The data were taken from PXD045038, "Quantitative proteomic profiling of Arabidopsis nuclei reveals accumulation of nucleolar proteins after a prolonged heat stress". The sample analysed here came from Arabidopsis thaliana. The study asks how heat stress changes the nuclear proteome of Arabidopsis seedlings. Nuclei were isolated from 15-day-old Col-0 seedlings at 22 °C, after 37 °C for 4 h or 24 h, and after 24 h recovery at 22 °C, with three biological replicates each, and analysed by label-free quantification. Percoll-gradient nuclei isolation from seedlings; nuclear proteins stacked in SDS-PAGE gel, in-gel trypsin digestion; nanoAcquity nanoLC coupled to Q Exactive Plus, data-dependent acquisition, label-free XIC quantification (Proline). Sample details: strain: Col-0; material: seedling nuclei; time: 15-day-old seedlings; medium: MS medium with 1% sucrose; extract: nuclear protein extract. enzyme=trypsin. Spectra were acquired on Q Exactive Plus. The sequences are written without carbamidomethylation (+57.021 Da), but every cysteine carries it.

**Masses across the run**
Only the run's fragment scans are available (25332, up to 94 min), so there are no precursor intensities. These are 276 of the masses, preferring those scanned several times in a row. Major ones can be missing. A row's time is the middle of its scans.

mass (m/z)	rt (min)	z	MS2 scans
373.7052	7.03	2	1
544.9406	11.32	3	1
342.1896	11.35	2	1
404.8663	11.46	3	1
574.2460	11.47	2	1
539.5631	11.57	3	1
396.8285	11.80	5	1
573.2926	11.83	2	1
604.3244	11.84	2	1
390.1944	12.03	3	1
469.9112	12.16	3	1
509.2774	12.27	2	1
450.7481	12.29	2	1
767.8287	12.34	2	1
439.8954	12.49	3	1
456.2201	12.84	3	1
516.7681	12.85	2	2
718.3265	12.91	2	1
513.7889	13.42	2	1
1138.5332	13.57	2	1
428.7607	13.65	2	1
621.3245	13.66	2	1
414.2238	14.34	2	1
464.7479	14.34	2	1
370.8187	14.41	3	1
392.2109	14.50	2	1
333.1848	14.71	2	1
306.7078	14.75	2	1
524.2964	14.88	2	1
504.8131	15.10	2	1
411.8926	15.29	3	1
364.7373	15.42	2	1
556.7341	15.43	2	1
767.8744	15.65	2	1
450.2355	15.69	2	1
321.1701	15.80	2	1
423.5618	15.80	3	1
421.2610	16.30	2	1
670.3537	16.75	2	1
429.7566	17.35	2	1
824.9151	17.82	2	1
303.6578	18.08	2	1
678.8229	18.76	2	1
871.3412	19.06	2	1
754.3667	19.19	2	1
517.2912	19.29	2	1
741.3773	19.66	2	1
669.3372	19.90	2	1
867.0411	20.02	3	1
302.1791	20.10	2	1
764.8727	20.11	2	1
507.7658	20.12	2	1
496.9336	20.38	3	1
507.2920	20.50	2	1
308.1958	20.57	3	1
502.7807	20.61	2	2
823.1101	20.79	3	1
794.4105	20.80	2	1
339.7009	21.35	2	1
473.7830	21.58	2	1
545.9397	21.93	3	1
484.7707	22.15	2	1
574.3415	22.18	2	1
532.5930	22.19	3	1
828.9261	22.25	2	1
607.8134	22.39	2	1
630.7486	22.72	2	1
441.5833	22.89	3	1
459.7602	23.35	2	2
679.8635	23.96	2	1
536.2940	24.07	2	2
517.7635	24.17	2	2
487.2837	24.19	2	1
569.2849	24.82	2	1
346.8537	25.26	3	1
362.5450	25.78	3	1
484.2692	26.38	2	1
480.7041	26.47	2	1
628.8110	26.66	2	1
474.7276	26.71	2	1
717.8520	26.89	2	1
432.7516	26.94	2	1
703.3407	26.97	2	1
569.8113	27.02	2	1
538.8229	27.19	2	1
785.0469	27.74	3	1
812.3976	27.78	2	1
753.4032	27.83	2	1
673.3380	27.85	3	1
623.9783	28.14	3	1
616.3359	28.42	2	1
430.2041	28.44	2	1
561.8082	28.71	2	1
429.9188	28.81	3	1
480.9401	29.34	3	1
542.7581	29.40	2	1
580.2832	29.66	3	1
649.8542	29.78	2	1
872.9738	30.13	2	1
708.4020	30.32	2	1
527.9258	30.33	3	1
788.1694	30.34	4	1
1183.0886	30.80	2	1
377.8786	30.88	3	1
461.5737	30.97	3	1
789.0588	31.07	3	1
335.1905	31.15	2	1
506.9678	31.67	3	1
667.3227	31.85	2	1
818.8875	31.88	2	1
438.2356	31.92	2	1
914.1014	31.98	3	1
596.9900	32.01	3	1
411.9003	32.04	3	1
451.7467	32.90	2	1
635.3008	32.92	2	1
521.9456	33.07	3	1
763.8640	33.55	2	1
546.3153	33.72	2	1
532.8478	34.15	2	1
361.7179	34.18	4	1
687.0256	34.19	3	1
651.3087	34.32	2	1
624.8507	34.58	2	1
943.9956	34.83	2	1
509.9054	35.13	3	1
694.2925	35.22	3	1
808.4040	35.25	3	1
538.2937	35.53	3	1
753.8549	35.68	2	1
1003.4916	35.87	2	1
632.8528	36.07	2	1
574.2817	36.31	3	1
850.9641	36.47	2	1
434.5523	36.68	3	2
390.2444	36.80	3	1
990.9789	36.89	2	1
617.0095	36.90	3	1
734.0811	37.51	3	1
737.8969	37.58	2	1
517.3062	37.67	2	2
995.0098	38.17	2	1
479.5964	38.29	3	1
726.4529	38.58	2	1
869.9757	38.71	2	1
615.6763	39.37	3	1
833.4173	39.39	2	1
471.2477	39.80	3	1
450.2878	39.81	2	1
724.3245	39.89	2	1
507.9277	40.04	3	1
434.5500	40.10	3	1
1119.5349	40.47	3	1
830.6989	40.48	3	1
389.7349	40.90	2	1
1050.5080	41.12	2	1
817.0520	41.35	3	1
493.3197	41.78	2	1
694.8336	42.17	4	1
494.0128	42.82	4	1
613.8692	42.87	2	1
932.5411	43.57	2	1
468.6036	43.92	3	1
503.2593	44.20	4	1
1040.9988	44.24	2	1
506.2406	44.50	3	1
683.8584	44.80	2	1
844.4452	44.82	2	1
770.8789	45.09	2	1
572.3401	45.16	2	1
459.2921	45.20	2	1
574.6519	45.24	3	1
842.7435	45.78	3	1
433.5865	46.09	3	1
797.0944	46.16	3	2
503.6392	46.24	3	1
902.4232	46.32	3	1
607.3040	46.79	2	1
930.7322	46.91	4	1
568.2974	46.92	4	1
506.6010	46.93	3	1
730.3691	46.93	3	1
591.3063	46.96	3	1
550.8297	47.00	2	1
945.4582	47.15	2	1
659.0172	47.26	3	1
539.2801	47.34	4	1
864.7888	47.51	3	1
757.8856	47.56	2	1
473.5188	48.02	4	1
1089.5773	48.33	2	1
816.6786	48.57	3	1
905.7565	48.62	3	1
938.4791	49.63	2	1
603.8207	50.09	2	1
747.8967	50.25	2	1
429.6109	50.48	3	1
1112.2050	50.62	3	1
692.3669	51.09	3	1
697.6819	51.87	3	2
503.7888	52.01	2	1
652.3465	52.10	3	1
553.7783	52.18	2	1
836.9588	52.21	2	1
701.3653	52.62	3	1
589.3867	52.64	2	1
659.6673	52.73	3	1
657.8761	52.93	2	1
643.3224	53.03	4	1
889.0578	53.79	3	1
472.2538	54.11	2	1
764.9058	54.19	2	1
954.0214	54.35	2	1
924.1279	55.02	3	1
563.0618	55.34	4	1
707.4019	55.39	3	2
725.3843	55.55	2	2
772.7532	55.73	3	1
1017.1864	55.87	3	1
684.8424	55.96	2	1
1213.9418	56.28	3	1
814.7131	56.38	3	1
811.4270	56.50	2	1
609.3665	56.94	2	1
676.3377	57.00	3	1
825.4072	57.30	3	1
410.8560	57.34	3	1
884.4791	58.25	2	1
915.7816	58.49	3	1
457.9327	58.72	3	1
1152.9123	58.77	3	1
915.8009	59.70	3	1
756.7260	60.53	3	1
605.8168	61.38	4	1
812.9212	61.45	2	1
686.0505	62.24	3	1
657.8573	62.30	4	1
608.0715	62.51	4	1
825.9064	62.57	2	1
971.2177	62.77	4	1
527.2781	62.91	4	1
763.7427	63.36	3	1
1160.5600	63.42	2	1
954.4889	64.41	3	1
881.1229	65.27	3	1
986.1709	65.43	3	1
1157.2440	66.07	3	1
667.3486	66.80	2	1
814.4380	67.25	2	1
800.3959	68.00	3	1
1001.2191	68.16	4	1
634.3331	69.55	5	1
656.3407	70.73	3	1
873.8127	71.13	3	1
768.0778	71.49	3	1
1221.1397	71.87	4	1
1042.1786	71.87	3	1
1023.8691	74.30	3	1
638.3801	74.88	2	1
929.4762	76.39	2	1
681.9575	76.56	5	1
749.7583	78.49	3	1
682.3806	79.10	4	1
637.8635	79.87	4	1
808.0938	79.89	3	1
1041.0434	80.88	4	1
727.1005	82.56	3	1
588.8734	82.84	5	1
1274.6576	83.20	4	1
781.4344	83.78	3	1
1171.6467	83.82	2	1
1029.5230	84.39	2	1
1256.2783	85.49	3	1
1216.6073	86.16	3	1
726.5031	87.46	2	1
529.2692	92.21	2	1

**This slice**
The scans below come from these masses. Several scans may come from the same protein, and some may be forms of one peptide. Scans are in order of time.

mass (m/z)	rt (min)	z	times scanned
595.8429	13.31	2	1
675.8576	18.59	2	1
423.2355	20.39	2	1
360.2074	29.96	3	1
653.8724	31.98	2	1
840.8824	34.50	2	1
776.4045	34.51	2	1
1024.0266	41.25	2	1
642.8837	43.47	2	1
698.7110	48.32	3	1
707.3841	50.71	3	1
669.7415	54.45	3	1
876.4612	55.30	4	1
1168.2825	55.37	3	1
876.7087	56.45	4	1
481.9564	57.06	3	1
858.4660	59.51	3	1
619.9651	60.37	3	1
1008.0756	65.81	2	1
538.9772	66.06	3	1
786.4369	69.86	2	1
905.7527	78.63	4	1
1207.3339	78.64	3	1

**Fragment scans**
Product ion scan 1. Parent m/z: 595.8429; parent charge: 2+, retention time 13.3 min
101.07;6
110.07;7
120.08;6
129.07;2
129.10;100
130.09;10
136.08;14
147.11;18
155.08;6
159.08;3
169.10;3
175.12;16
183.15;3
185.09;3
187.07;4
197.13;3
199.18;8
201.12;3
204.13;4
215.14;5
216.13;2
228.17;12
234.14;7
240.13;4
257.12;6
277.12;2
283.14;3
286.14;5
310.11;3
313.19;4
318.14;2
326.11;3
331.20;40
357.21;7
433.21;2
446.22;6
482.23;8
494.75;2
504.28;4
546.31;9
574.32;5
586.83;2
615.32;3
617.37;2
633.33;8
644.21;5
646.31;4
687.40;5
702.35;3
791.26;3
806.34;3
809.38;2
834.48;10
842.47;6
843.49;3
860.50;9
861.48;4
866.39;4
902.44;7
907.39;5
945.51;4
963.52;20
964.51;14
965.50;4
What it could be:
- VKEFLKDPSK [almost certain]
Protein: Large ribosomal subunit protein uL10x (RPP0C, P57691)
Peak labels:
mz,ion
129.10,y1-H2O
331.20,y3
963.52,y8
147.11,y1
228.17,b2
130.09,y1-NH3
834.48,y7
860.50,b7
546.31,y9 2+
234.14,y2
357.21,b3
842.47,b7-H2O
446.22,y4
120.08,immonium F
574.32,y5
687.40,y6
945.51,y8-H2O
504.28,b4
313.19,y3-H2O
617.37,b5
216.13,y2-H2O
586.83,precursor-H2O 2+

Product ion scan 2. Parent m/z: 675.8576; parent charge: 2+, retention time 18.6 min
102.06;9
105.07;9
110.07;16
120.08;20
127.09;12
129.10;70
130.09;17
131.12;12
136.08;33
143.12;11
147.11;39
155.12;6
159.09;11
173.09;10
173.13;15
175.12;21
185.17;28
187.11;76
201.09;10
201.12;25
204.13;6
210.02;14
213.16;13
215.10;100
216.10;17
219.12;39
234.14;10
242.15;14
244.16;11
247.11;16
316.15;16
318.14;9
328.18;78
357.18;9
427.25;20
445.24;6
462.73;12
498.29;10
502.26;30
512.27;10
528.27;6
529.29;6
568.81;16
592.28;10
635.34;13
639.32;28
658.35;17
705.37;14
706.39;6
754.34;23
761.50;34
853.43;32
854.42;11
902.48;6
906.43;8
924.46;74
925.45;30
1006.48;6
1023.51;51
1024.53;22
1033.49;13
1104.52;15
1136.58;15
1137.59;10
What it could be:
- DVIVAVDHGPNSK [almost certain]
Protein: hypothetical protein (At2g21620, A0A178VRN2)
Peak labels:
mz,ion
215.10,b2
328.18,b3
187.11,a2
924.46,y9
129.10,y1-H2O
1023.51,y10
147.11,y1
853.43,y8
502.26,y5
185.17,internal-VI-CO
639.32,y6
754.34,y7
427.25,b4
130.09,y1-NH3
110.07,immonium H
568.81,y11 2+
213.16,internal-VI
462.73,y9 2+
512.27,y10 2+
234.14,y2
498.29,b5
906.43,y9-H2O
445.24,y4
1006.48,y10-NH3

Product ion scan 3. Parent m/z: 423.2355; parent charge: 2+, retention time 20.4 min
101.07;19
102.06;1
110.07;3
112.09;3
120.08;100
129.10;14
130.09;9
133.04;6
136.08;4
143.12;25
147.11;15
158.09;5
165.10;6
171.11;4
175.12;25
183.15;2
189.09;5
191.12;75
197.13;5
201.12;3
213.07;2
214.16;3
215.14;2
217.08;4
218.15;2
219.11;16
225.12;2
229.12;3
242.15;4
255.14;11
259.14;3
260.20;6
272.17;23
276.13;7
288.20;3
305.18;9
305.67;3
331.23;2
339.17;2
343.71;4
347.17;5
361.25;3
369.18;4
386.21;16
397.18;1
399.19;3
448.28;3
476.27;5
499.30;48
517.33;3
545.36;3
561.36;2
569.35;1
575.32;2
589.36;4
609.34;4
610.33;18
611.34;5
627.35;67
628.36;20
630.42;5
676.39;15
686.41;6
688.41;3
What it could be:
- AFQLNPR [almost certain]
Protein: Germin-like protein subfamily 1 member 11 (At5g38940, Q9FMA8)
Peak labels:
mz,ion
120.08,immonium F
191.12,a2
627.35,y5
499.30,y4
175.12,y1
272.17,y2
101.07,immonium Q
610.33,y5-NH3
386.21,y3
219.11,b2
255.14,y2-NH3
276.13,internal-FQ
347.17,b3
158.09,y1-NH3
369.18,y3-NH3
242.15,internal-QL
112.09,immonium R-NH3
305.67,y5-NH3 2+
214.16,internal-QL-CO

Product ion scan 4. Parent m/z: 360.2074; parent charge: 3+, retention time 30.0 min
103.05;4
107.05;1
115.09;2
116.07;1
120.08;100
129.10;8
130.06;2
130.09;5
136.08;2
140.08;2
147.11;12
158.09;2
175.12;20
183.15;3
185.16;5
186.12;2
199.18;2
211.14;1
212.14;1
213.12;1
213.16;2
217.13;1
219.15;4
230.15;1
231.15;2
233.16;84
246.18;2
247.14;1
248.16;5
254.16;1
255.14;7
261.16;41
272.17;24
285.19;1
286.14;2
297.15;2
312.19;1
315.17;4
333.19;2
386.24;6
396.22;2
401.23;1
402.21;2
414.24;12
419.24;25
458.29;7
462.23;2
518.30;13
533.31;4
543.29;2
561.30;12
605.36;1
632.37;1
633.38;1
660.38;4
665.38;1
What it could be:
- KGEVFVFPR [almost certain]
Protein: Germin-like protein subfamily 2 member 4 (GLP10, Q9M263)
Peak labels:
mz,ion
120.08,immonium F
419.24,y3
272.17,y2
175.12,y1
518.30,y4
414.24,b4
561.30,b5
255.14,y2-NH3
386.24,a4
533.31,a5
219.15,internal-VF-CO
315.17,b3
660.38,b6
158.09,y1-NH3
297.15,b3-H2O
286.14,internal-GEV
402.21,y3-NH3
396.22,b4-H2O
543.29,b5-H2O
333.19,y5 2+
186.12,b2
254.16,y2-H2O
247.14,internal-VF
401.23,y3-H2O
665.38,y5

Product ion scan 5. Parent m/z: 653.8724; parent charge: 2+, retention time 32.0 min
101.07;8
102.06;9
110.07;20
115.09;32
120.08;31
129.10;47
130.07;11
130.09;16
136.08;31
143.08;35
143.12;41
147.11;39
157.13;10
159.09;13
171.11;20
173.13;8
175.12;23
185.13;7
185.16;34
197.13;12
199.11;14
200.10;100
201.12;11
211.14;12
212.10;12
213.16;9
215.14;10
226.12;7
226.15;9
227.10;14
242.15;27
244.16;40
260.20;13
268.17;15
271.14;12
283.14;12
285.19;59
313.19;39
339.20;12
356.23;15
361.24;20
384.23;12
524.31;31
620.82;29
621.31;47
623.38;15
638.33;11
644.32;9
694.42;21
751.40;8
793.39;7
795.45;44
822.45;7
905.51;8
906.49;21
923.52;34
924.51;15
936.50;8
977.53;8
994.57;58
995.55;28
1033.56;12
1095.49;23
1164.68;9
What it could be:
- AAGLAQTAVYTLK [almost certain]
Protein: Copper transporter 2 (COPT2, Q9STG2)
Peak labels:
mz,ion
200.10,b3
285.19,a4
994.57,y9
129.10,y1-H2O
795.45,y7
143.12,internal-GL-CO
313.19,b4
147.11,y1
143.08,b2
923.52,y8
115.09,a2
524.31,y4
136.08,immonium Y
242.15,internal-AGL
906.49,y8-NH3
694.42,y6
171.11,internal-GL
361.24,y3
130.09,y1-NH3
623.38,y5
356.23,a5
260.20,y2
197.13,internal-TL-H2O
384.23,b5
339.20,y6-NH3 2+
215.14,internal-TL
157.13,internal-LA-CO
1164.68,y11
905.51,y8-H2O
101.07,immonium Q
977.53,y9-NH3
185.13,internal-LA

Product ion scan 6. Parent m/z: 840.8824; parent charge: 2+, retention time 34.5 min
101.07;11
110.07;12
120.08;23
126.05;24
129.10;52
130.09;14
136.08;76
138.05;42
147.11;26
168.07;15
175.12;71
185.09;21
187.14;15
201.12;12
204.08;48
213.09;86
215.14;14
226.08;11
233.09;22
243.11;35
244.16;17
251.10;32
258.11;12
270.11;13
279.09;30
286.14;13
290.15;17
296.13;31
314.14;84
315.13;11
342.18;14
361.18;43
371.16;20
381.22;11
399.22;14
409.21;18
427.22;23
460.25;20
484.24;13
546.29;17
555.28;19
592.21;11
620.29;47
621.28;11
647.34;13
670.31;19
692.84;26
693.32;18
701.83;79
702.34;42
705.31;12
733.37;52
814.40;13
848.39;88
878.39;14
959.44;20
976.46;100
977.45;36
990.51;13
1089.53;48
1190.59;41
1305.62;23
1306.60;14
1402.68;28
What it could be:
- YDPDTLQDLCVADR [almost certain]
Protein: Germin-like protein subfamily 2 member 4 (GLP10, Q9M263)
Peak labels:
mz,ion
976.46,y8
848.39,y7
213.09,internal-DP
314.14,internal-PDT
701.83,y12 2+
136.08,immonium Y
175.12,y1
733.37,y6
1089.53,y9
620.29,y5
361.18,y3
1190.59,y10
251.10,a2
296.13,internal-PDT-H2O
279.09,b2
1402.68,y12
692.84,y12-H2O 2+
1305.62,y11
427.22,internal-PDTL
185.09,internal-DP-CO
959.44,y8-NH3
460.25,y4
670.31,internal-PDTLQD
693.32,y12-NH3 2+
290.15,y2
187.14,internal-TL-CO
215.14,internal-TL
705.31,b6
101.07,immonium Q
592.21,b5

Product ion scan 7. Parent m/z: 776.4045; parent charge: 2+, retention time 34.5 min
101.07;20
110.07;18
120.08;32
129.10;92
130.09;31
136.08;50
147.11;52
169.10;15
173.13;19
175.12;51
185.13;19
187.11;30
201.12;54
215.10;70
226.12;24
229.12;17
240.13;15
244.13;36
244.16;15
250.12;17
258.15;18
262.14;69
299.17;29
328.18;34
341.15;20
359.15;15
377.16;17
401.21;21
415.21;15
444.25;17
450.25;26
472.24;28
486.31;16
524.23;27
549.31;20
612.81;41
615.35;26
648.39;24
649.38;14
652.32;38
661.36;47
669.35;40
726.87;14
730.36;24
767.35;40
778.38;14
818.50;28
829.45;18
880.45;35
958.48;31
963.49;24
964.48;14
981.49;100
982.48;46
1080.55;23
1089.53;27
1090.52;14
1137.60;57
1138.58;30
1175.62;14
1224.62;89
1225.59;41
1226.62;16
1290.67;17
What it could be:
- VDISGVTLDKFDDK [almost certain]
Protein: Large ribosomal subunit protein eL6y (RPL6B, Q9C9C6) (or a close relative)
Peak labels:
mz,ion
981.49,y8
129.10,y1-H2O
1224.62,y11
215.10,b2
262.14,y2
1137.60,y10
201.12,internal-IS
147.11,y1
612.81,y11 2+
669.35,y12 2+
767.35,y6
652.32,y5
244.13,y2-H2O
880.45,y7
328.18,b3
120.08,immonium F
130.09,y1-NH3
187.11,a2
472.24,b5
524.23,y4
963.49,y8-H2O
1080.55,y9
173.13,internal-IS-CO
258.15,internal-ISG
1290.67,b12
377.16,y3
444.25,a5
229.12,internal-DI
359.15,y3-H2O
240.13,internal-ISG-H2O
415.21,b4
726.87,y13 2+
1175.62,b11
964.48,y8-NH3

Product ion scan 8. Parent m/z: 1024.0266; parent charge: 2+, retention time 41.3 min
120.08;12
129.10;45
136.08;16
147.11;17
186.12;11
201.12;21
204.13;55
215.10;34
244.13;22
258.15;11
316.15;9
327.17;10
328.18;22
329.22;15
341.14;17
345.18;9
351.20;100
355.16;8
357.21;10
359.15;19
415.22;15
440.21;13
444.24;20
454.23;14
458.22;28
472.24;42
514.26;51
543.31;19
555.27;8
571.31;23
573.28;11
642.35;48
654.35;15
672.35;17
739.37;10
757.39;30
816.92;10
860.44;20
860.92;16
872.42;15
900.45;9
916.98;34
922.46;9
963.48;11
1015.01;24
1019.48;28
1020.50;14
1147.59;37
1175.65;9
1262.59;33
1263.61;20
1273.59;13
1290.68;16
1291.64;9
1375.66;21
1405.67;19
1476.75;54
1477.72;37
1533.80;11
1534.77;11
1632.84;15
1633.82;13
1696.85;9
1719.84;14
Relative to scan 7, the neutral mass is about 495.24 Da heavier. Recurring here: that scan's b2, b3, b4, b5, b12 and y1. Moved by the same mass: scan 7's y2 to 757.39 (y6 here), y3 to 872.42 (y7 here), y4 to 1019.48 (y8 here), y5 to 1147.59 (y9 here), y6 to 1262.59 (y10 here).
What it could be:
- VDISGVTLDKFDDKYFGK [almost certain]
Protein: Large ribosomal subunit protein eL6y (RPL6B, Q9C9C6) (or a close relative)
Peak labels:
mz,ion
351.20,y3
204.13,y2
1476.75,y12
514.26,y4
642.35,y5
129.10,y1-H2O
472.24,b5
1147.59,y9
916.98,y16 2+
215.10,b2
1262.59,y10
757.39,y6
1019.48,y8
1015.01,precursor-H2O 2+
571.31,b6
244.13,internal-DK
328.18,b3
1375.66,y11
201.12,internal-IS
444.24,a5
860.44,y15 2+
543.31,a6
1405.67,b13
672.35,b7
147.11,y1
1290.68,b12
136.08,immonium Y
872.42,y7
415.22,b4
1632.84,y14
654.35,b7-H2O
454.23,b5-H2O
1719.84,y15
120.08,immonium F
186.12,y2-H2O
1533.80,b14
258.15,internal-ISG
739.37,y6-H2O
357.21,internal-LDK
816.92,y14 2+
1696.85,b15
1175.65,b11
922.46,b16 2+
345.18,internal-SGVT
900.45,b9
316.15,internal-DIS

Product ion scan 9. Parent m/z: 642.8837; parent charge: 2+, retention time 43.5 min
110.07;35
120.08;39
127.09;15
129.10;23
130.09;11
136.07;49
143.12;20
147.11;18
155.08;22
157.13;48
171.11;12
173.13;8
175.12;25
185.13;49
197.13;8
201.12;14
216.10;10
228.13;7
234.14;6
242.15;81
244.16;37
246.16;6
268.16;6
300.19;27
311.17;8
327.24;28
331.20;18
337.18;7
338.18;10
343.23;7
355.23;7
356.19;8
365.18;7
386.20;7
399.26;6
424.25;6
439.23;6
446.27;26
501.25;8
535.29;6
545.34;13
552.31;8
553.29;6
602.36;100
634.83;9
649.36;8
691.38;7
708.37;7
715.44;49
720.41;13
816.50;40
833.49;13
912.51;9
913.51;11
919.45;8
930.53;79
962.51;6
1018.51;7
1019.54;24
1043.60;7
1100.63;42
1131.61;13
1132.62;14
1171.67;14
What it could be:
- IAGLNTLGVSLAR [almost certain]
Protein: Germin-like protein subfamily 2 member 4 (GLP10, Q9M263)
Peak labels:
mz,ion
602.36,y6
242.15,b3
930.53,y9
715.44,y7
185.13,b2
157.13,a2
1100.63,y11
816.50,y8
327.24,a4
300.19,internal-VSL
446.27,y4
175.12,y1
143.12,internal-GL-CO
1171.67,y12
201.12,internal-SL
545.34,y5
171.11,internal-GL
913.51,y9-NH3
216.10,internal-NT
552.31,b6-H2O
173.13,internal-SL-CO
355.23,b4
386.20,internal-GLNT
228.13,internal-LN
246.16,y2
553.29,b6-NH3

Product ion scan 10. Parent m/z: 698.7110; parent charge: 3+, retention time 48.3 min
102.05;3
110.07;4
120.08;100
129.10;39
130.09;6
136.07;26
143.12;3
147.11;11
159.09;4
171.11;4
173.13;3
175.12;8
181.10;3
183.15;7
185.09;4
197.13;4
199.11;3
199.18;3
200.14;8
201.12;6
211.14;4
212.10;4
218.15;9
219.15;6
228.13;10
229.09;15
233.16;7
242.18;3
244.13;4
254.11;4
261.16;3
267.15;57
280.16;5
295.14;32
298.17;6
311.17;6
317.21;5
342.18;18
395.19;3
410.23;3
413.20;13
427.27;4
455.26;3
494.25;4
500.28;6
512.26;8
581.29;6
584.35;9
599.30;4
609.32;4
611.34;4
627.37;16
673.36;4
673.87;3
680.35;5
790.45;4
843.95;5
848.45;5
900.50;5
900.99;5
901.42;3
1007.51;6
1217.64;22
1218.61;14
What it could be:
- FFINNIKPLGCYPNVVAK [almost certain]
Protein: GDSL esterase/lipase At2g03980 (At2g03980, Q9SIF5)
Peak labels:
mz,ion
120.08,immonium F
267.15,a2
129.10,y1-H2O
295.14,b2
136.07,immonium Y
1217.64,y11
342.18,internal-INN
627.37,y6
229.09,internal-NN
147.11,y1
228.13,internal-IN
218.15,y2
200.14,y4-NH3 2+
183.15,internal-PL-CO
233.16,internal-FI-CO
1007.51,y9
130.09,y1-NH3
201.12,y2-NH3
311.17,internal-PNV
317.21,y3
843.95,y15 2+
900.50,y16 2+
673.36,y12 2+
211.14,internal-PL
212.10,internal-PN
171.11,internal-LG
790.45,y7
609.32,y11 2+
242.18,internal-IK
410.23,internal-PNVV
143.12,internal-LG-CO
261.16,internal-FI

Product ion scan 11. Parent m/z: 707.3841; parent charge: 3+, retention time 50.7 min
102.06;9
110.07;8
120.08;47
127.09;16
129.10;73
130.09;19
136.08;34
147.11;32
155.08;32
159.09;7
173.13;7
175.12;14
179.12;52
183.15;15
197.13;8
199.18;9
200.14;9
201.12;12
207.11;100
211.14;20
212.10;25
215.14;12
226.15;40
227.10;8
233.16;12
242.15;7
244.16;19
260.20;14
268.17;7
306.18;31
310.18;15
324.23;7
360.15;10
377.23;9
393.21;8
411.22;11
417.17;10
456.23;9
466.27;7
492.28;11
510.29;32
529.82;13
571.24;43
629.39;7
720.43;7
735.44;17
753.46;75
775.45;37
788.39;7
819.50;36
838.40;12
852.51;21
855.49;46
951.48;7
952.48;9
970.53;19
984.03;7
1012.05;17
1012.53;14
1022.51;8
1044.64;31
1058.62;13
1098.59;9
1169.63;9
What it could be:
- PGGPFDPLGLAKDPEQGALLK [almost certain]
Protein: Chlorophyll a-b binding protein CP26, chloroplastic (LHCB5, Q9XF89)
Peak labels:
mz,ion
129.10,y1-H2O
120.08,immonium F
855.49,y8
571.24,b6
775.45,y15 2+
147.11,y1
155.08,b2
212.10,b3
970.53,y9
130.09,y1-NH3
1012.05,y20 2+
127.09,a2
260.20,y2
838.40,b9
360.15,internal-PFD
102.06,immonium E
1098.59,y10
456.23,b5
1169.63,y11
1022.51,b11
629.39,y6
242.15,internal-GLA
951.48,b10
268.17,internal-PLG

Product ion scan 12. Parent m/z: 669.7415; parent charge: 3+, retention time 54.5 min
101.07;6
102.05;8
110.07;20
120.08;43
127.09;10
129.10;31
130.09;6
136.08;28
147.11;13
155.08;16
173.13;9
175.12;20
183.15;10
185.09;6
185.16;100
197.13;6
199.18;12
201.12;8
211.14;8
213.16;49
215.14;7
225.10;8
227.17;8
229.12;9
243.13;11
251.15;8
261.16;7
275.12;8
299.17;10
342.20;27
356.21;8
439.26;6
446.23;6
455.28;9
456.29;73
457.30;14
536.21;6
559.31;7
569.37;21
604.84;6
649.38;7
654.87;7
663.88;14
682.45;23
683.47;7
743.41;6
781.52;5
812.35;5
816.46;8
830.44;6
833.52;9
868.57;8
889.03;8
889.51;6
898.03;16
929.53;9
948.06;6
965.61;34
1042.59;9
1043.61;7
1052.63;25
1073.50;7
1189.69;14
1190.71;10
What it could be:
- LVELLLHHSPSVLIPALR [almost certain]
Protein: Importin subunit alpha-1 (IMPA1, Q96321)
Peak labels:
mz,ion
185.16,a2
456.29,y4
213.16,b2
965.61,y9
342.20,b3
1052.63,y10
682.45,y6
569.37,y5
110.07,immonium H
175.12,y1
898.03,y16 2+
1189.69,y11
663.88,y12 2+
199.18,internal-LL-CO
243.13,internal-EL
183.15,internal-IP-CO
229.12,internal-VE
455.28,b4
833.52,y15 2+
1042.59,b9
227.17,internal-LL
211.14,internal-IP
889.03,y16-H2O 2+
868.57,y8
102.05,immonium E
251.15,internal-LH
275.12,internal-HH
201.12,internal-VE-CO
356.21,internal-ELL
215.14,internal-EL-CO
654.87,y12-H2O 2+
185.09,internal-SP
439.26,y4-NH3
604.84,b11-H2O 2+
889.51,y16-NH3 2+
781.52,y7

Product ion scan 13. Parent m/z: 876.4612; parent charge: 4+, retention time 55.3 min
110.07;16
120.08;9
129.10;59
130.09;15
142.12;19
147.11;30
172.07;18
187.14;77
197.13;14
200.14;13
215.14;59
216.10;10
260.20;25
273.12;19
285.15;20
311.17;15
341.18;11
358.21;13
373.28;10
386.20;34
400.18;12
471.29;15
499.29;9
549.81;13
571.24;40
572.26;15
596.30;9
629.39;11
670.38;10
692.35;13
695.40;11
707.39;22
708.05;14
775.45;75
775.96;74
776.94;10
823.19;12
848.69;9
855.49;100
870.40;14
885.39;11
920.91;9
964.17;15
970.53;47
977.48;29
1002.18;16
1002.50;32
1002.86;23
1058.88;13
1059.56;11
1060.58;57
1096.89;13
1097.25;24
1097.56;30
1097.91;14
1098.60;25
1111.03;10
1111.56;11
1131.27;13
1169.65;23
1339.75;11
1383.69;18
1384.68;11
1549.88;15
Against scan 11, this peptide measures about 1382.69 Da heavier. The peaks in common include that scan's y1, y2, y6, y8, y9, y10, y11 and y15 2+.
What it could be:
- ITNGLDFEDKLHPGGPFDPLGLAKDPEQGALLK [almost certain]
Protein: Chlorophyll a-b binding protein CP26, chloroplastic (LHCB5, Q9XF89)
Peak labels:
mz,ion
855.49,y8
187.14,y3 2+
775.45,y15 2+
129.10,y1-H2O
215.14,b2
1060.58,y21 2+
970.53,y9
571.24,internal-PGGPFD
386.20,b4
147.11,y1
977.48,b18 2+
260.20,y2
1098.60,y10
1169.65,y11
707.39,y21 3+
285.15,internal-NGL
273.12,internal-TNG
1383.69,b12
172.07,internal-NG
110.07,immonium H
1002.18,y28 3+
130.09,y1-NH3
471.29,a5
311.17,b3-H2O
1549.88,y15
197.13,b2-H2O
200.14,internal-AK
1096.89,y31 3+
549.81,y10 2+
358.21,a4
1058.88,y30 3+
692.35,b12 2+
400.18,internal-NGLD
1339.75,y13
341.18,internal-KDP
629.39,y6
1111.03,b21 2+
216.10,internal-TN
670.38,y13 2+
373.28,y3
596.30,b6-H2O
120.08,immonium F
499.29,b5

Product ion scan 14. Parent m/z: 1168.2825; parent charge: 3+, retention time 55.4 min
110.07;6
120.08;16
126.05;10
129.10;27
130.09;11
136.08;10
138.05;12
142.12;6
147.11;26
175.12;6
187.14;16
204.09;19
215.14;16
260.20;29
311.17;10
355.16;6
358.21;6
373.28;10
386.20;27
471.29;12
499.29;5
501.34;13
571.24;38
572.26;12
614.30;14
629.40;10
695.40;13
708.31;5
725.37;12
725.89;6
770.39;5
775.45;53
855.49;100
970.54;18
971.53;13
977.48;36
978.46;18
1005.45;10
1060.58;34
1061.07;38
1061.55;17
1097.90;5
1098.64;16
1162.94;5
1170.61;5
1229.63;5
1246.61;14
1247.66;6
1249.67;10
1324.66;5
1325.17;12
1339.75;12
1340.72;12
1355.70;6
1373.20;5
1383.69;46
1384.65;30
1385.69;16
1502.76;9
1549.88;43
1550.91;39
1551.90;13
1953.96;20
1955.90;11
Same neutral mass as scan 13, in a different charge state and at about the same time. Recurring here: that scan's y3 2+, y6, y8, y9, y13, y15, y15 2+ and y21 2+.
What it could be:
- ITNGLDFEDKLHPGGPFDPLGLAKDPEQGALLK [almost certain]
Protein: Chlorophyll a-b binding protein CP26, chloroplastic (LHCB5, Q9XF89)
Peak labels:
mz,ion
855.49,y8
775.45,y15 2+
1383.69,b12
1549.88,y15
977.48,b18 2+
1060.58,y21 2+
260.20,y2
386.20,b4
129.10,y1-H2O
147.11,y1
1953.96,b18
970.54,y9
187.14,y3 2+
215.14,b2
120.08,immonium F
614.30,b6
1246.61,b11
501.34,y5
1325.17,b25 2+ M+1
471.29,a5
1339.75,y13
130.09,y1-NH3
1005.45,b9
311.17,b3-H2O
373.28,y3
629.40,y6
1249.67,y24 2+
1502.76,y28 2+
358.21,a4
355.16,internal-PEQ
110.07,immonium H
1373.20,b26 2+
499.29,b5
1324.66,b25 2+
1229.63,b11-NH3

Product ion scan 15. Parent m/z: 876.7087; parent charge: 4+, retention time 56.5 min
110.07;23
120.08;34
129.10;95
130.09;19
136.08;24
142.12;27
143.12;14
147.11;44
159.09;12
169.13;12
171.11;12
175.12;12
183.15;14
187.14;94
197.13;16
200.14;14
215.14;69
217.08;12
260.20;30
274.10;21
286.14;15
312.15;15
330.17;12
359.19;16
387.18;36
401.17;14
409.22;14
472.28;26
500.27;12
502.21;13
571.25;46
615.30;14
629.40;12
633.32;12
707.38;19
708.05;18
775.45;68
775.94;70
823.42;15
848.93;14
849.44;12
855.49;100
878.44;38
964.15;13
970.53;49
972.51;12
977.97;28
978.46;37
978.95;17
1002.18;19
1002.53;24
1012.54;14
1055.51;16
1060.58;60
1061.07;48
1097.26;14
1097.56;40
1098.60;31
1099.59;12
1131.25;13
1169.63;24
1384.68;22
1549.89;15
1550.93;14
Compared with scan 14, this peptide measures about 0.98 Da heavier. Shared peaks include scan 14's y2, y3 2+, y6, y8, y9, y15, y15 2+ and y21 2+. Shifted by that mass, divided by the ion's charge: that scan's b4 to 387.18, b5 to 500.27, b12 to 1384.68, b18 2+ to 977.97.
What it could be:
- ITN[+0.9840]GLDFEDKLHPGGPFDPLGLAKDPEQGALLK [highly likely]
Protein: Chlorophyll a-b binding protein CP26, chloroplastic (LHCB5, Q9XF89)
Peak labels:
mz,ion
855.49,y8
129.10,y1-H2O
187.14,y3 2+
215.14,b2
775.45,y15 2+
1060.58,y21 2+
970.53,y9
571.25,internal-PGGPFD
147.11,y1
387.18,b4
120.08,immonium F
1098.60,y10
260.20,y2
977.97,b18 2+
472.28,a5
1169.63,y11
110.07,immonium H
1384.68,b12
274.10,internal-TN[+0.9840]G
130.09,y1-NH3
1002.18,y28 3+
707.38,y21 3+
197.13,b2-H2O
359.19,a4
312.15,b3-H2O
286.14,internal-N[+0.9840]GL
1549.89,y15
401.17,internal-N[+0.9840]GLD
143.12,internal-GL-CO
200.14,internal-AK
615.30,b6
500.27,b5
171.11,internal-GL
629.40,y6
330.17,b3
217.08,internal-TN[+0.9840]

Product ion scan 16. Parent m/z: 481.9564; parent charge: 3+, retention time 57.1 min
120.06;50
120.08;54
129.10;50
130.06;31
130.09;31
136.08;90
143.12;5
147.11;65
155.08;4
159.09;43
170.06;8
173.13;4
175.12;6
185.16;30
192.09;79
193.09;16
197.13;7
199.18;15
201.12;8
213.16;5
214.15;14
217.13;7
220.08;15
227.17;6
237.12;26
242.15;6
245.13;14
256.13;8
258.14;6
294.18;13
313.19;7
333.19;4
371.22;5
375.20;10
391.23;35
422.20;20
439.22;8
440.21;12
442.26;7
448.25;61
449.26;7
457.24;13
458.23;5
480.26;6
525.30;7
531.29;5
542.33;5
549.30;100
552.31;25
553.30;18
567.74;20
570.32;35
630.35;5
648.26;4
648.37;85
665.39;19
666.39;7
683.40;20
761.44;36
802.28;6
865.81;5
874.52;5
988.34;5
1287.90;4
What it could be:
- QLASGLLLVTGPFK [almost certain]
Protein: Large ribosomal subunit protein eL6y (RPL6B, Q9C9C6) (or a close relative)
Peak labels:
mz,ion
549.30,y5
648.37,y6
147.11,y1
448.25,y4
120.08,immonium F
129.10,y1-H2O
761.44,y7
570.32,b6
391.23,y3
130.09,y1-NH3
185.16,internal-LV-CO
552.31,b6-H2O
683.40,b7
665.39,b7-H2O
553.30,b6-NH3
199.18,internal-LL-CO
214.15,a2
245.13,internal-PF
457.24,b5
294.18,y2
440.21,b5-NH3
256.13,internal-TGP
439.22,b5-H2O
201.12,internal-VT
217.13,internal-PF-CO
313.19,b3
666.39,b7-NH3
258.14,internal-SGL
242.15,b2
227.17,internal-LL
213.16,internal-LV
542.33,a6
630.35,y6-H2O
874.52,y8
531.29,y5-H2O
371.22,internal-SGLL
173.13,internal-VT-CO
155.08,internal-GP

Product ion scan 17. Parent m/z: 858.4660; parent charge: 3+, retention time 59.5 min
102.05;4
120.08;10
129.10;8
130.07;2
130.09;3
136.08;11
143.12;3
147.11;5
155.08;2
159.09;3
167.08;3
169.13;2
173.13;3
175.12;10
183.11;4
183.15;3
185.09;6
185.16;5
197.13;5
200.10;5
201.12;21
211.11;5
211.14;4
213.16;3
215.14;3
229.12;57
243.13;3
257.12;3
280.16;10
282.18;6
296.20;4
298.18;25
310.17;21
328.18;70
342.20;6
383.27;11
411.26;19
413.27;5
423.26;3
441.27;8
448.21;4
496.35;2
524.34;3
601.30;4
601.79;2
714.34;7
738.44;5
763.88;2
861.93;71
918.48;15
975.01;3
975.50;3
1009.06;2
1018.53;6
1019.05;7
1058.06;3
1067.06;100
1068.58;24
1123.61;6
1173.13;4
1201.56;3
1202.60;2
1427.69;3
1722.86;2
What it could be:
- EVVLPSLIPVVPEPELERESGER [almost certain]
Protein: hypothetical protein (At2g21620, A0A178VRN2)
Peak labels:
mz,ion
1067.06,y19 2+
861.93,y15 2+
328.18,b3
229.12,b2
298.18,internal-LPS
310.17,b3-H2O
201.12,a2
411.26,internal-LPSL
918.48,y16 2+
280.16,internal-LPS-H2O
175.12,y1
441.27,b4
714.34,y12 2+
1123.61,y20 2+
185.09,internal-PS
1018.53,y18 2+
185.16,internal-VL-CO
197.13,internal-PV
211.11,b2-H2O
738.44,b7
296.20,internal-PVV
102.05,a1
211.14,internal-LP
448.21,y4
1173.13,y21 2+
601.30,y10 2+
183.15,internal-LP-CO
1201.56,y10
1427.69,y12
975.50,y8
215.14,internal-EL-CO
423.26,b4-H2O
167.08,internal-PS-H2O
1058.06,y19-H2O 2+
975.01,y17 2+
243.13,internal-EL
213.16,internal-VL
763.88,y13 2+
1722.86,y15
169.13,internal-PV-CO

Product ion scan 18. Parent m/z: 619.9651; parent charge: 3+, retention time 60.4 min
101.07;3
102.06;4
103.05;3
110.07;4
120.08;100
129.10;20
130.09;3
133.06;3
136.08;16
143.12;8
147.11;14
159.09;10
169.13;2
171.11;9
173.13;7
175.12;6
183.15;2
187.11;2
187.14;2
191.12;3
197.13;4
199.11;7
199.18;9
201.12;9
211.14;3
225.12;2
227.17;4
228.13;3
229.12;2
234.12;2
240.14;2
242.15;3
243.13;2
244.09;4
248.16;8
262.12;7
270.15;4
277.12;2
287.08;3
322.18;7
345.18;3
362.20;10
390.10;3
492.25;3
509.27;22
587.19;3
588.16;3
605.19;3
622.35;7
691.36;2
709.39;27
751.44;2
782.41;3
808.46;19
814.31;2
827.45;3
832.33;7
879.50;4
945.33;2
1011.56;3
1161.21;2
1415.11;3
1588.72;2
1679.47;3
What it could be:
- GSCNDALNFAVSIFNTK [almost certain]
Protein: GDSL esterase/lipase At2g03980 (At2g03980, Q9SIF5)
Peak labels:
mz,ion
120.08,immonium F
709.39,y6
509.27,y4
129.10,y1-H2O
808.46,y7
147.11,y1
362.20,y3
201.12,internal-SI
171.11,internal-AV
248.16,y2
143.12,internal-AV-CO
622.35,y5
262.12,internal-NF
832.33,b8
173.13,internal-SI-CO
879.50,y8
587.19,b6-H2O
345.18,y3-NH3
287.08,b3-H2O
130.09,y1-NH3
588.16,b6-NH3
390.10,internal-CND
492.25,y4-NH3
605.19,b6
187.11,internal-VS
814.31,b8-H2O
691.36,y6-H2O

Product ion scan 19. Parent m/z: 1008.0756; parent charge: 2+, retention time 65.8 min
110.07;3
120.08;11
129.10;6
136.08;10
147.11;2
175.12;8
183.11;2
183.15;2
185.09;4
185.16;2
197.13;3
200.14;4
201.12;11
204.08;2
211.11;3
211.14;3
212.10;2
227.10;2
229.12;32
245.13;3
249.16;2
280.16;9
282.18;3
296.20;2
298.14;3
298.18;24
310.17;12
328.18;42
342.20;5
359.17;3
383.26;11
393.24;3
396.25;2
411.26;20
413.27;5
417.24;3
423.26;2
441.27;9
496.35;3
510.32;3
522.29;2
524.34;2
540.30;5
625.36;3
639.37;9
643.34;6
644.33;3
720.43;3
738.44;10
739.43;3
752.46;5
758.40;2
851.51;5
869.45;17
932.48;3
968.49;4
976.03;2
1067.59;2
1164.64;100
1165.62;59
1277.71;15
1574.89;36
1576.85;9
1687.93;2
Against scan 17, this peptide measures about 558.24 Da lighter. The peaks in common include scan 17's b2, b3, b4, b7 and y1. Moved by the same mass, divided by the ion's charge: scan 17's y12 to 869.45 (y7 here), y15 to 1164.64 (y10 here), y16 2+ to 639.37 (y11 2+ here).
What it could be:
- EVVLPSLIPVVPEPELER [almost certain]
Protein: hypothetical protein (At2g21620, A0A178VRN2)
Peak labels:
mz,ion
1164.64,y10
328.18,b3
1574.89,y14
229.12,b2
298.18,internal-LPS
411.26,internal-LPSL
869.45,y7
1277.71,y11
310.17,b3-H2O
201.12,a2
738.44,b7
280.16,internal-LPS-H2O
639.37,y11 2+
441.27,b4
175.12,y1
643.34,y5
851.51,b8
185.09,internal-PS
968.49,y8
211.11,b2-H2O
625.36,b6
720.43,b7-H2O
211.14,internal-LP
197.13,internal-PV
739.43,y13 2+
417.24,y3
183.15,internal-LP-CO
227.10,internal-PE
423.26,b4-H2O
296.20,internal-PVV
1687.93,y15
1067.59,y9

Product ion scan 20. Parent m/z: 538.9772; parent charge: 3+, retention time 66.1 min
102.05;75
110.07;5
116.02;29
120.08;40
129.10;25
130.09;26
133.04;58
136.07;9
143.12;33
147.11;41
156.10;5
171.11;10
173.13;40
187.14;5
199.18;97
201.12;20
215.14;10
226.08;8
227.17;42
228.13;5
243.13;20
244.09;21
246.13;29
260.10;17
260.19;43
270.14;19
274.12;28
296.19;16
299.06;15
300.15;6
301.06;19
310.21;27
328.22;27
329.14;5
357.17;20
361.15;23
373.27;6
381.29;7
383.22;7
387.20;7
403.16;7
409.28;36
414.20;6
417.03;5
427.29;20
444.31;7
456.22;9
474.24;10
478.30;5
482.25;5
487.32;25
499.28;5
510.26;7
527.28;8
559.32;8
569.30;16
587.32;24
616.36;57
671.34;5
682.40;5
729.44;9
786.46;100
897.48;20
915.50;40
What it could be:
- IITVCLEGLENILK [almost certain]
Protein: Importin subunit alpha-1 (IMPA1, Q96321) (or a close relative)
Peak labels:
mz,ion
786.46,y7
199.18,a2
102.05,immonium E
133.04,immonium C(cam)
616.36,y5
260.19,y2
227.17,b2
147.11,y1
915.50,y8
173.13,internal-TV-CO
409.28,b4-H2O
143.12,internal-GL-CO
246.13,internal-CL-CO
274.12,internal-CL
328.22,b3
310.21,b3-H2O
130.09,y1-NH3
487.32,y4
129.10,y1-H2O
587.32,b5
244.09,internal-EN
201.12,internal-TV
897.48,y8-H2O
427.29,b4
357.17,internal-LEN
243.13,internal-LE
260.10,internal-VC
569.30,b5-H2O
474.24,internal-ITVC
215.14,internal-IT
171.11,internal-GL
729.44,y6
559.32,a5
226.08,internal-EN-H2O
403.16,internal-CLE
373.27,y3
300.15,internal-LEG
228.13,internal-NI
682.40,b6-H2O
187.14,y3 2+

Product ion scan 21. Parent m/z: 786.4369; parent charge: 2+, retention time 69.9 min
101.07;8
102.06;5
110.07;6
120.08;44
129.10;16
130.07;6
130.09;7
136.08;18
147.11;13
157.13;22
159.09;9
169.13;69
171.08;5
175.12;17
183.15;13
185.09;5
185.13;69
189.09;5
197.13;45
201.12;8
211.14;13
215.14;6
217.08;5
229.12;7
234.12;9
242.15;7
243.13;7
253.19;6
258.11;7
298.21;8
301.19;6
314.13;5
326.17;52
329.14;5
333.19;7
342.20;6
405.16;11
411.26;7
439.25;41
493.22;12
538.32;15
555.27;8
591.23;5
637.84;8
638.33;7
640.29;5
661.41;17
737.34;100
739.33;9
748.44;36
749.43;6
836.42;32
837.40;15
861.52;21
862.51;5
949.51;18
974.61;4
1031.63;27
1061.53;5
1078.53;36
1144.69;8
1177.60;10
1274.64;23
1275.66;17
What it could be:
- LALPVEIVPFCWK [almost certain]
Protein: Probable ribose-5-phosphate isomerase 2 (RPI2, Q9ZU38)
Peak labels:
mz,ion
737.34,y5
169.13,internal-PV-CO
185.13,b2
326.17,internal-PVE
197.13,internal-PV
120.08,immonium F
439.25,internal-LPVE
1078.53,y8
836.42,y6
1274.64,y10
157.13,a2
949.51,y7
129.10,y1-H2O
538.32,internal-PVEIV
211.14,internal-LP
183.15,internal-LP-CO
147.11,y1
493.22,y3
405.16,internal-PFC
1177.60,y9
159.09,immonium W
298.21,b3
637.84,y10 2+
201.12,internal-VE-CO
243.13,internal-EI
333.19,y2
229.12,internal-VE
130.09,y1-NH3
215.14,internal-EI-CO
342.20,internal-VEI
102.06,immonium E
640.29,y4
1061.53,y8-NH3
591.23,internal-PFCW

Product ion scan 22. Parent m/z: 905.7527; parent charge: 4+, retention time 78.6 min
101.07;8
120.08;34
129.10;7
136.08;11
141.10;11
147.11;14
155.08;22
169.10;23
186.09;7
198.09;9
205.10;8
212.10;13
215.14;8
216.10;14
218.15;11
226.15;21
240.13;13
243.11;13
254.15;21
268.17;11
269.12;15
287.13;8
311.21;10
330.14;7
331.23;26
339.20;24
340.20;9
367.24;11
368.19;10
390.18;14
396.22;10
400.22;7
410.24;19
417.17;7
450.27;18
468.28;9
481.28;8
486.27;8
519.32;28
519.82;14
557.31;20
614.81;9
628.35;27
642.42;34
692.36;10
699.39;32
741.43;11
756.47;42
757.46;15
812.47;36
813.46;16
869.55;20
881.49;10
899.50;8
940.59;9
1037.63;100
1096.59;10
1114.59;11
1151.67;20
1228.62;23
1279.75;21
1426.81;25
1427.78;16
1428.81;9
What it could be:
- APAVAFAALSSQNPGVITIANTVFGANPAINPTILAK [almost certain]
Protein: Germin-like protein subfamily 1 member 11 (At5g38940, Q9FMA8)
Peak labels:
mz,ion
1037.63,y10
756.47,y7
812.47,b9
120.08,immonium F
642.42,y6
699.39,b8
519.32,y10 2+
628.35,b7
331.23,y3
1426.81,y14
339.20,b4
1228.62,b13
169.10,b2
155.08,internal-PG
254.15,internal-PGV
1279.75,y13
1151.67,y11
869.55,y8
557.31,b6
410.24,b5
269.12,internal-NPG
390.18,internal-FGAN
147.11,y1
216.10,internal-SQ
212.10,internal-NP
240.13,b3
243.11,internal-QN
1114.59,b12
218.15,y2
141.10,a2
268.17,internal-PAV
367.24,internal-PGVI
311.21,a4
396.22,internal-NPAI
368.19,internal-NPGV
881.49,b10-H2O
1096.59,b12-H2O
940.59,y9
198.09,internal-SQ-H2O
205.10,internal-FG
899.50,b10
101.07,immonium Q
215.14,internal-IT
330.14,internal-SQN
129.10,y1-H2O
186.09,internal-AN
400.22,internal-TIAN

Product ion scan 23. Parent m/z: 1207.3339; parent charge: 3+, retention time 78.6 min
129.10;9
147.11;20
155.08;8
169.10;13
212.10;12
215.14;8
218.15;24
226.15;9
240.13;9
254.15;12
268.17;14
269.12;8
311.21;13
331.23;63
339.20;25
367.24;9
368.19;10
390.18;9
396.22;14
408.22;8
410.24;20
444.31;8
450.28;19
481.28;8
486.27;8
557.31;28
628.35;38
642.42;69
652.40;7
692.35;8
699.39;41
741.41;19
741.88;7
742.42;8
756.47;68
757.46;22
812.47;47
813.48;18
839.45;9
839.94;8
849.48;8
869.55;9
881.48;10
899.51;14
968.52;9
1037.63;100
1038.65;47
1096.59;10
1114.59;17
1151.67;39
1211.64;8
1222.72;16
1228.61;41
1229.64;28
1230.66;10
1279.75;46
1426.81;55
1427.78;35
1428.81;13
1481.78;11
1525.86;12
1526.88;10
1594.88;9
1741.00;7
The same neutral mass as scan 22, at another charge and at about the same time. Shared peaks include that scan's y3, y6, y7, y8, y10, y11, y13 and y14.
What it could be:
- APAVAFAALSSQNPGVITIANTVFGANPAINPTILAK [almost certain]
Protein: Germin-like protein subfamily 1 member 11 (At5g38940, Q9FMA8)
Peak labels:
mz,ion
1037.63,y10
642.42,y6
756.47,y7
331.23,y3
1426.81,y14
812.47,b9
1279.75,y13
699.39,b8
1228.61,b13
1151.67,y11
628.35,b7
557.31,b6
339.20,b4
218.15,y2
147.11,y1
410.24,b5
1114.59,b12
1222.72,y12
396.22,internal-NPAI
268.17,internal-PAV
899.51,b10
311.21,a4
169.10,b2
254.15,internal-PGV
1525.86,y15
212.10,internal-NP
1481.78,b16
368.19,internal-NPGV
1096.59,b12-H2O
881.48,b10-H2O
240.13,b3
129.10,y1-H2O
968.52,b11-H2O
869.55,y8
1594.88,b17
367.24,internal-PGVI
390.18,internal-FGAN
444.31,y4
269.12,internal-NPG
486.27,internal-PAVAF
155.08,internal-PG
215.14,internal-IT

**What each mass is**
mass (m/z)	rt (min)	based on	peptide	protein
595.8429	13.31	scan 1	VKEFLKDPSK	RPP0C
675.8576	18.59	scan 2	DVIVAVDHGPNSK	hypothetical protein (A0A178VRN2)
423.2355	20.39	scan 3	AFQLNPR	At5g38940
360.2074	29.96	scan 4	KGEVFVFPR	GLP10
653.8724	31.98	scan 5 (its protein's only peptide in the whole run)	AAGLAQTAVYTLK	COPT2 (rests on one peptide)
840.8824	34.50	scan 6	YDPDTLQDLCVADR	GLP10
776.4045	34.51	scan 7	VDISGVTLDKFDDK	RPL6B (or a close relative)
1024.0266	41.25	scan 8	VDISGVTLDKFDDKYFGK	RPL6B (or a close relative)
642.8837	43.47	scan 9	IAGLNTLGVSLAR	GLP10
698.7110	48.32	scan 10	FFINNIKPLGCYPNVVAK	At2g03980
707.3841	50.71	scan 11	PGGPFDPLGLAKDPEQGALLK	LHCB5
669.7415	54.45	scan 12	LVELLLHHSPSVLIPALR	IMPA1
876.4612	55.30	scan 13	ITNGLDFEDKLHPGGPFDPLGLAKDPEQGALLK	LHCB5
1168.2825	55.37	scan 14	ITNGLDFEDKLHPGGPFDPLGLAKDPEQGALLK	LHCB5
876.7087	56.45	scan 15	ITN[+0.9840]GLDFEDKLHPGGPFDPLGLAKDPEQGALLK	LHCB5
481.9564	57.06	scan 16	QLASGLLLVTGPFK	RPL6B (or a close relative)
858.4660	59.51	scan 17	EVVLPSLIPVVPEPELERESGER	hypothetical protein (A0A178VRN2)
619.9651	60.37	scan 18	GSCNDALNFAVSIFNTK	At2g03980
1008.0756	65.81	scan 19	EVVLPSLIPVVPEPELER	hypothetical protein (A0A178VRN2)
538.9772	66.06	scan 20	IITVCLEGLENILK	IMPA1 (or a close relative)
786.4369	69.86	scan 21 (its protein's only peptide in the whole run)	LALPVEIVPFCWK	RPI2 (rests on one peptide)
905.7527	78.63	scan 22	APAVAFAALSSQNPGVITIANTVFGANPAINPTILAK	At5g38940
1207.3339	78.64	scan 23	APAVAFAALSSQNPGVITIANTVFGANPAINPTILAK	At5g38940

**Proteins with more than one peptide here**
- Scans 2, 17 and 19: 3 peptides of hypothetical protein (At2g21620, A0A178VRN2). These scans cover residues 14-36 and 41-53 of its 187 residues.
- Scans 3, 22 and 23: 2 peptides of Germin-like protein subfamily 1 member 11 (At5g38940, Q9FMA8). These scans cover residues 169-212 of its 223 residues.
- Scans 4, 6 and 9: 3 peptides of Germin-like protein subfamily 2 member 4 (GLP10, Q9M263). These scans cover residues 22-35, 84-96 and 142-150 of its 220 residues.
- Scans 7, 8 and 16: 3 peptides of Large ribosomal subunit protein eL6y (RPL6B, Q9C9C6). These scans cover residues 112-125 and 146-163 of its 233 residues. Each could also come from a close relative.
- Scans 10 and 18: 2 peptides of GDSL esterase/lipase At2g03980 (At2g03980, Q9SIF5). These scans cover residues 222-239 and 244-260 of its 367 residues.
- Scans 11, 13, 14 and 15: 2 peptides of Chlorophyll a-b binding protein CP26, chloroplastic (LHCB5, Q9XF89). These scans cover residues 190-222 of its 280 residues.
- Scans 12 and 20: 2 peptides of Importin subunit alpha-1 (IMPA1, Q96321). These scans cover residues 289-306 and 428-441 of its 532 residues. 1 of the peptides could also come from a close relative.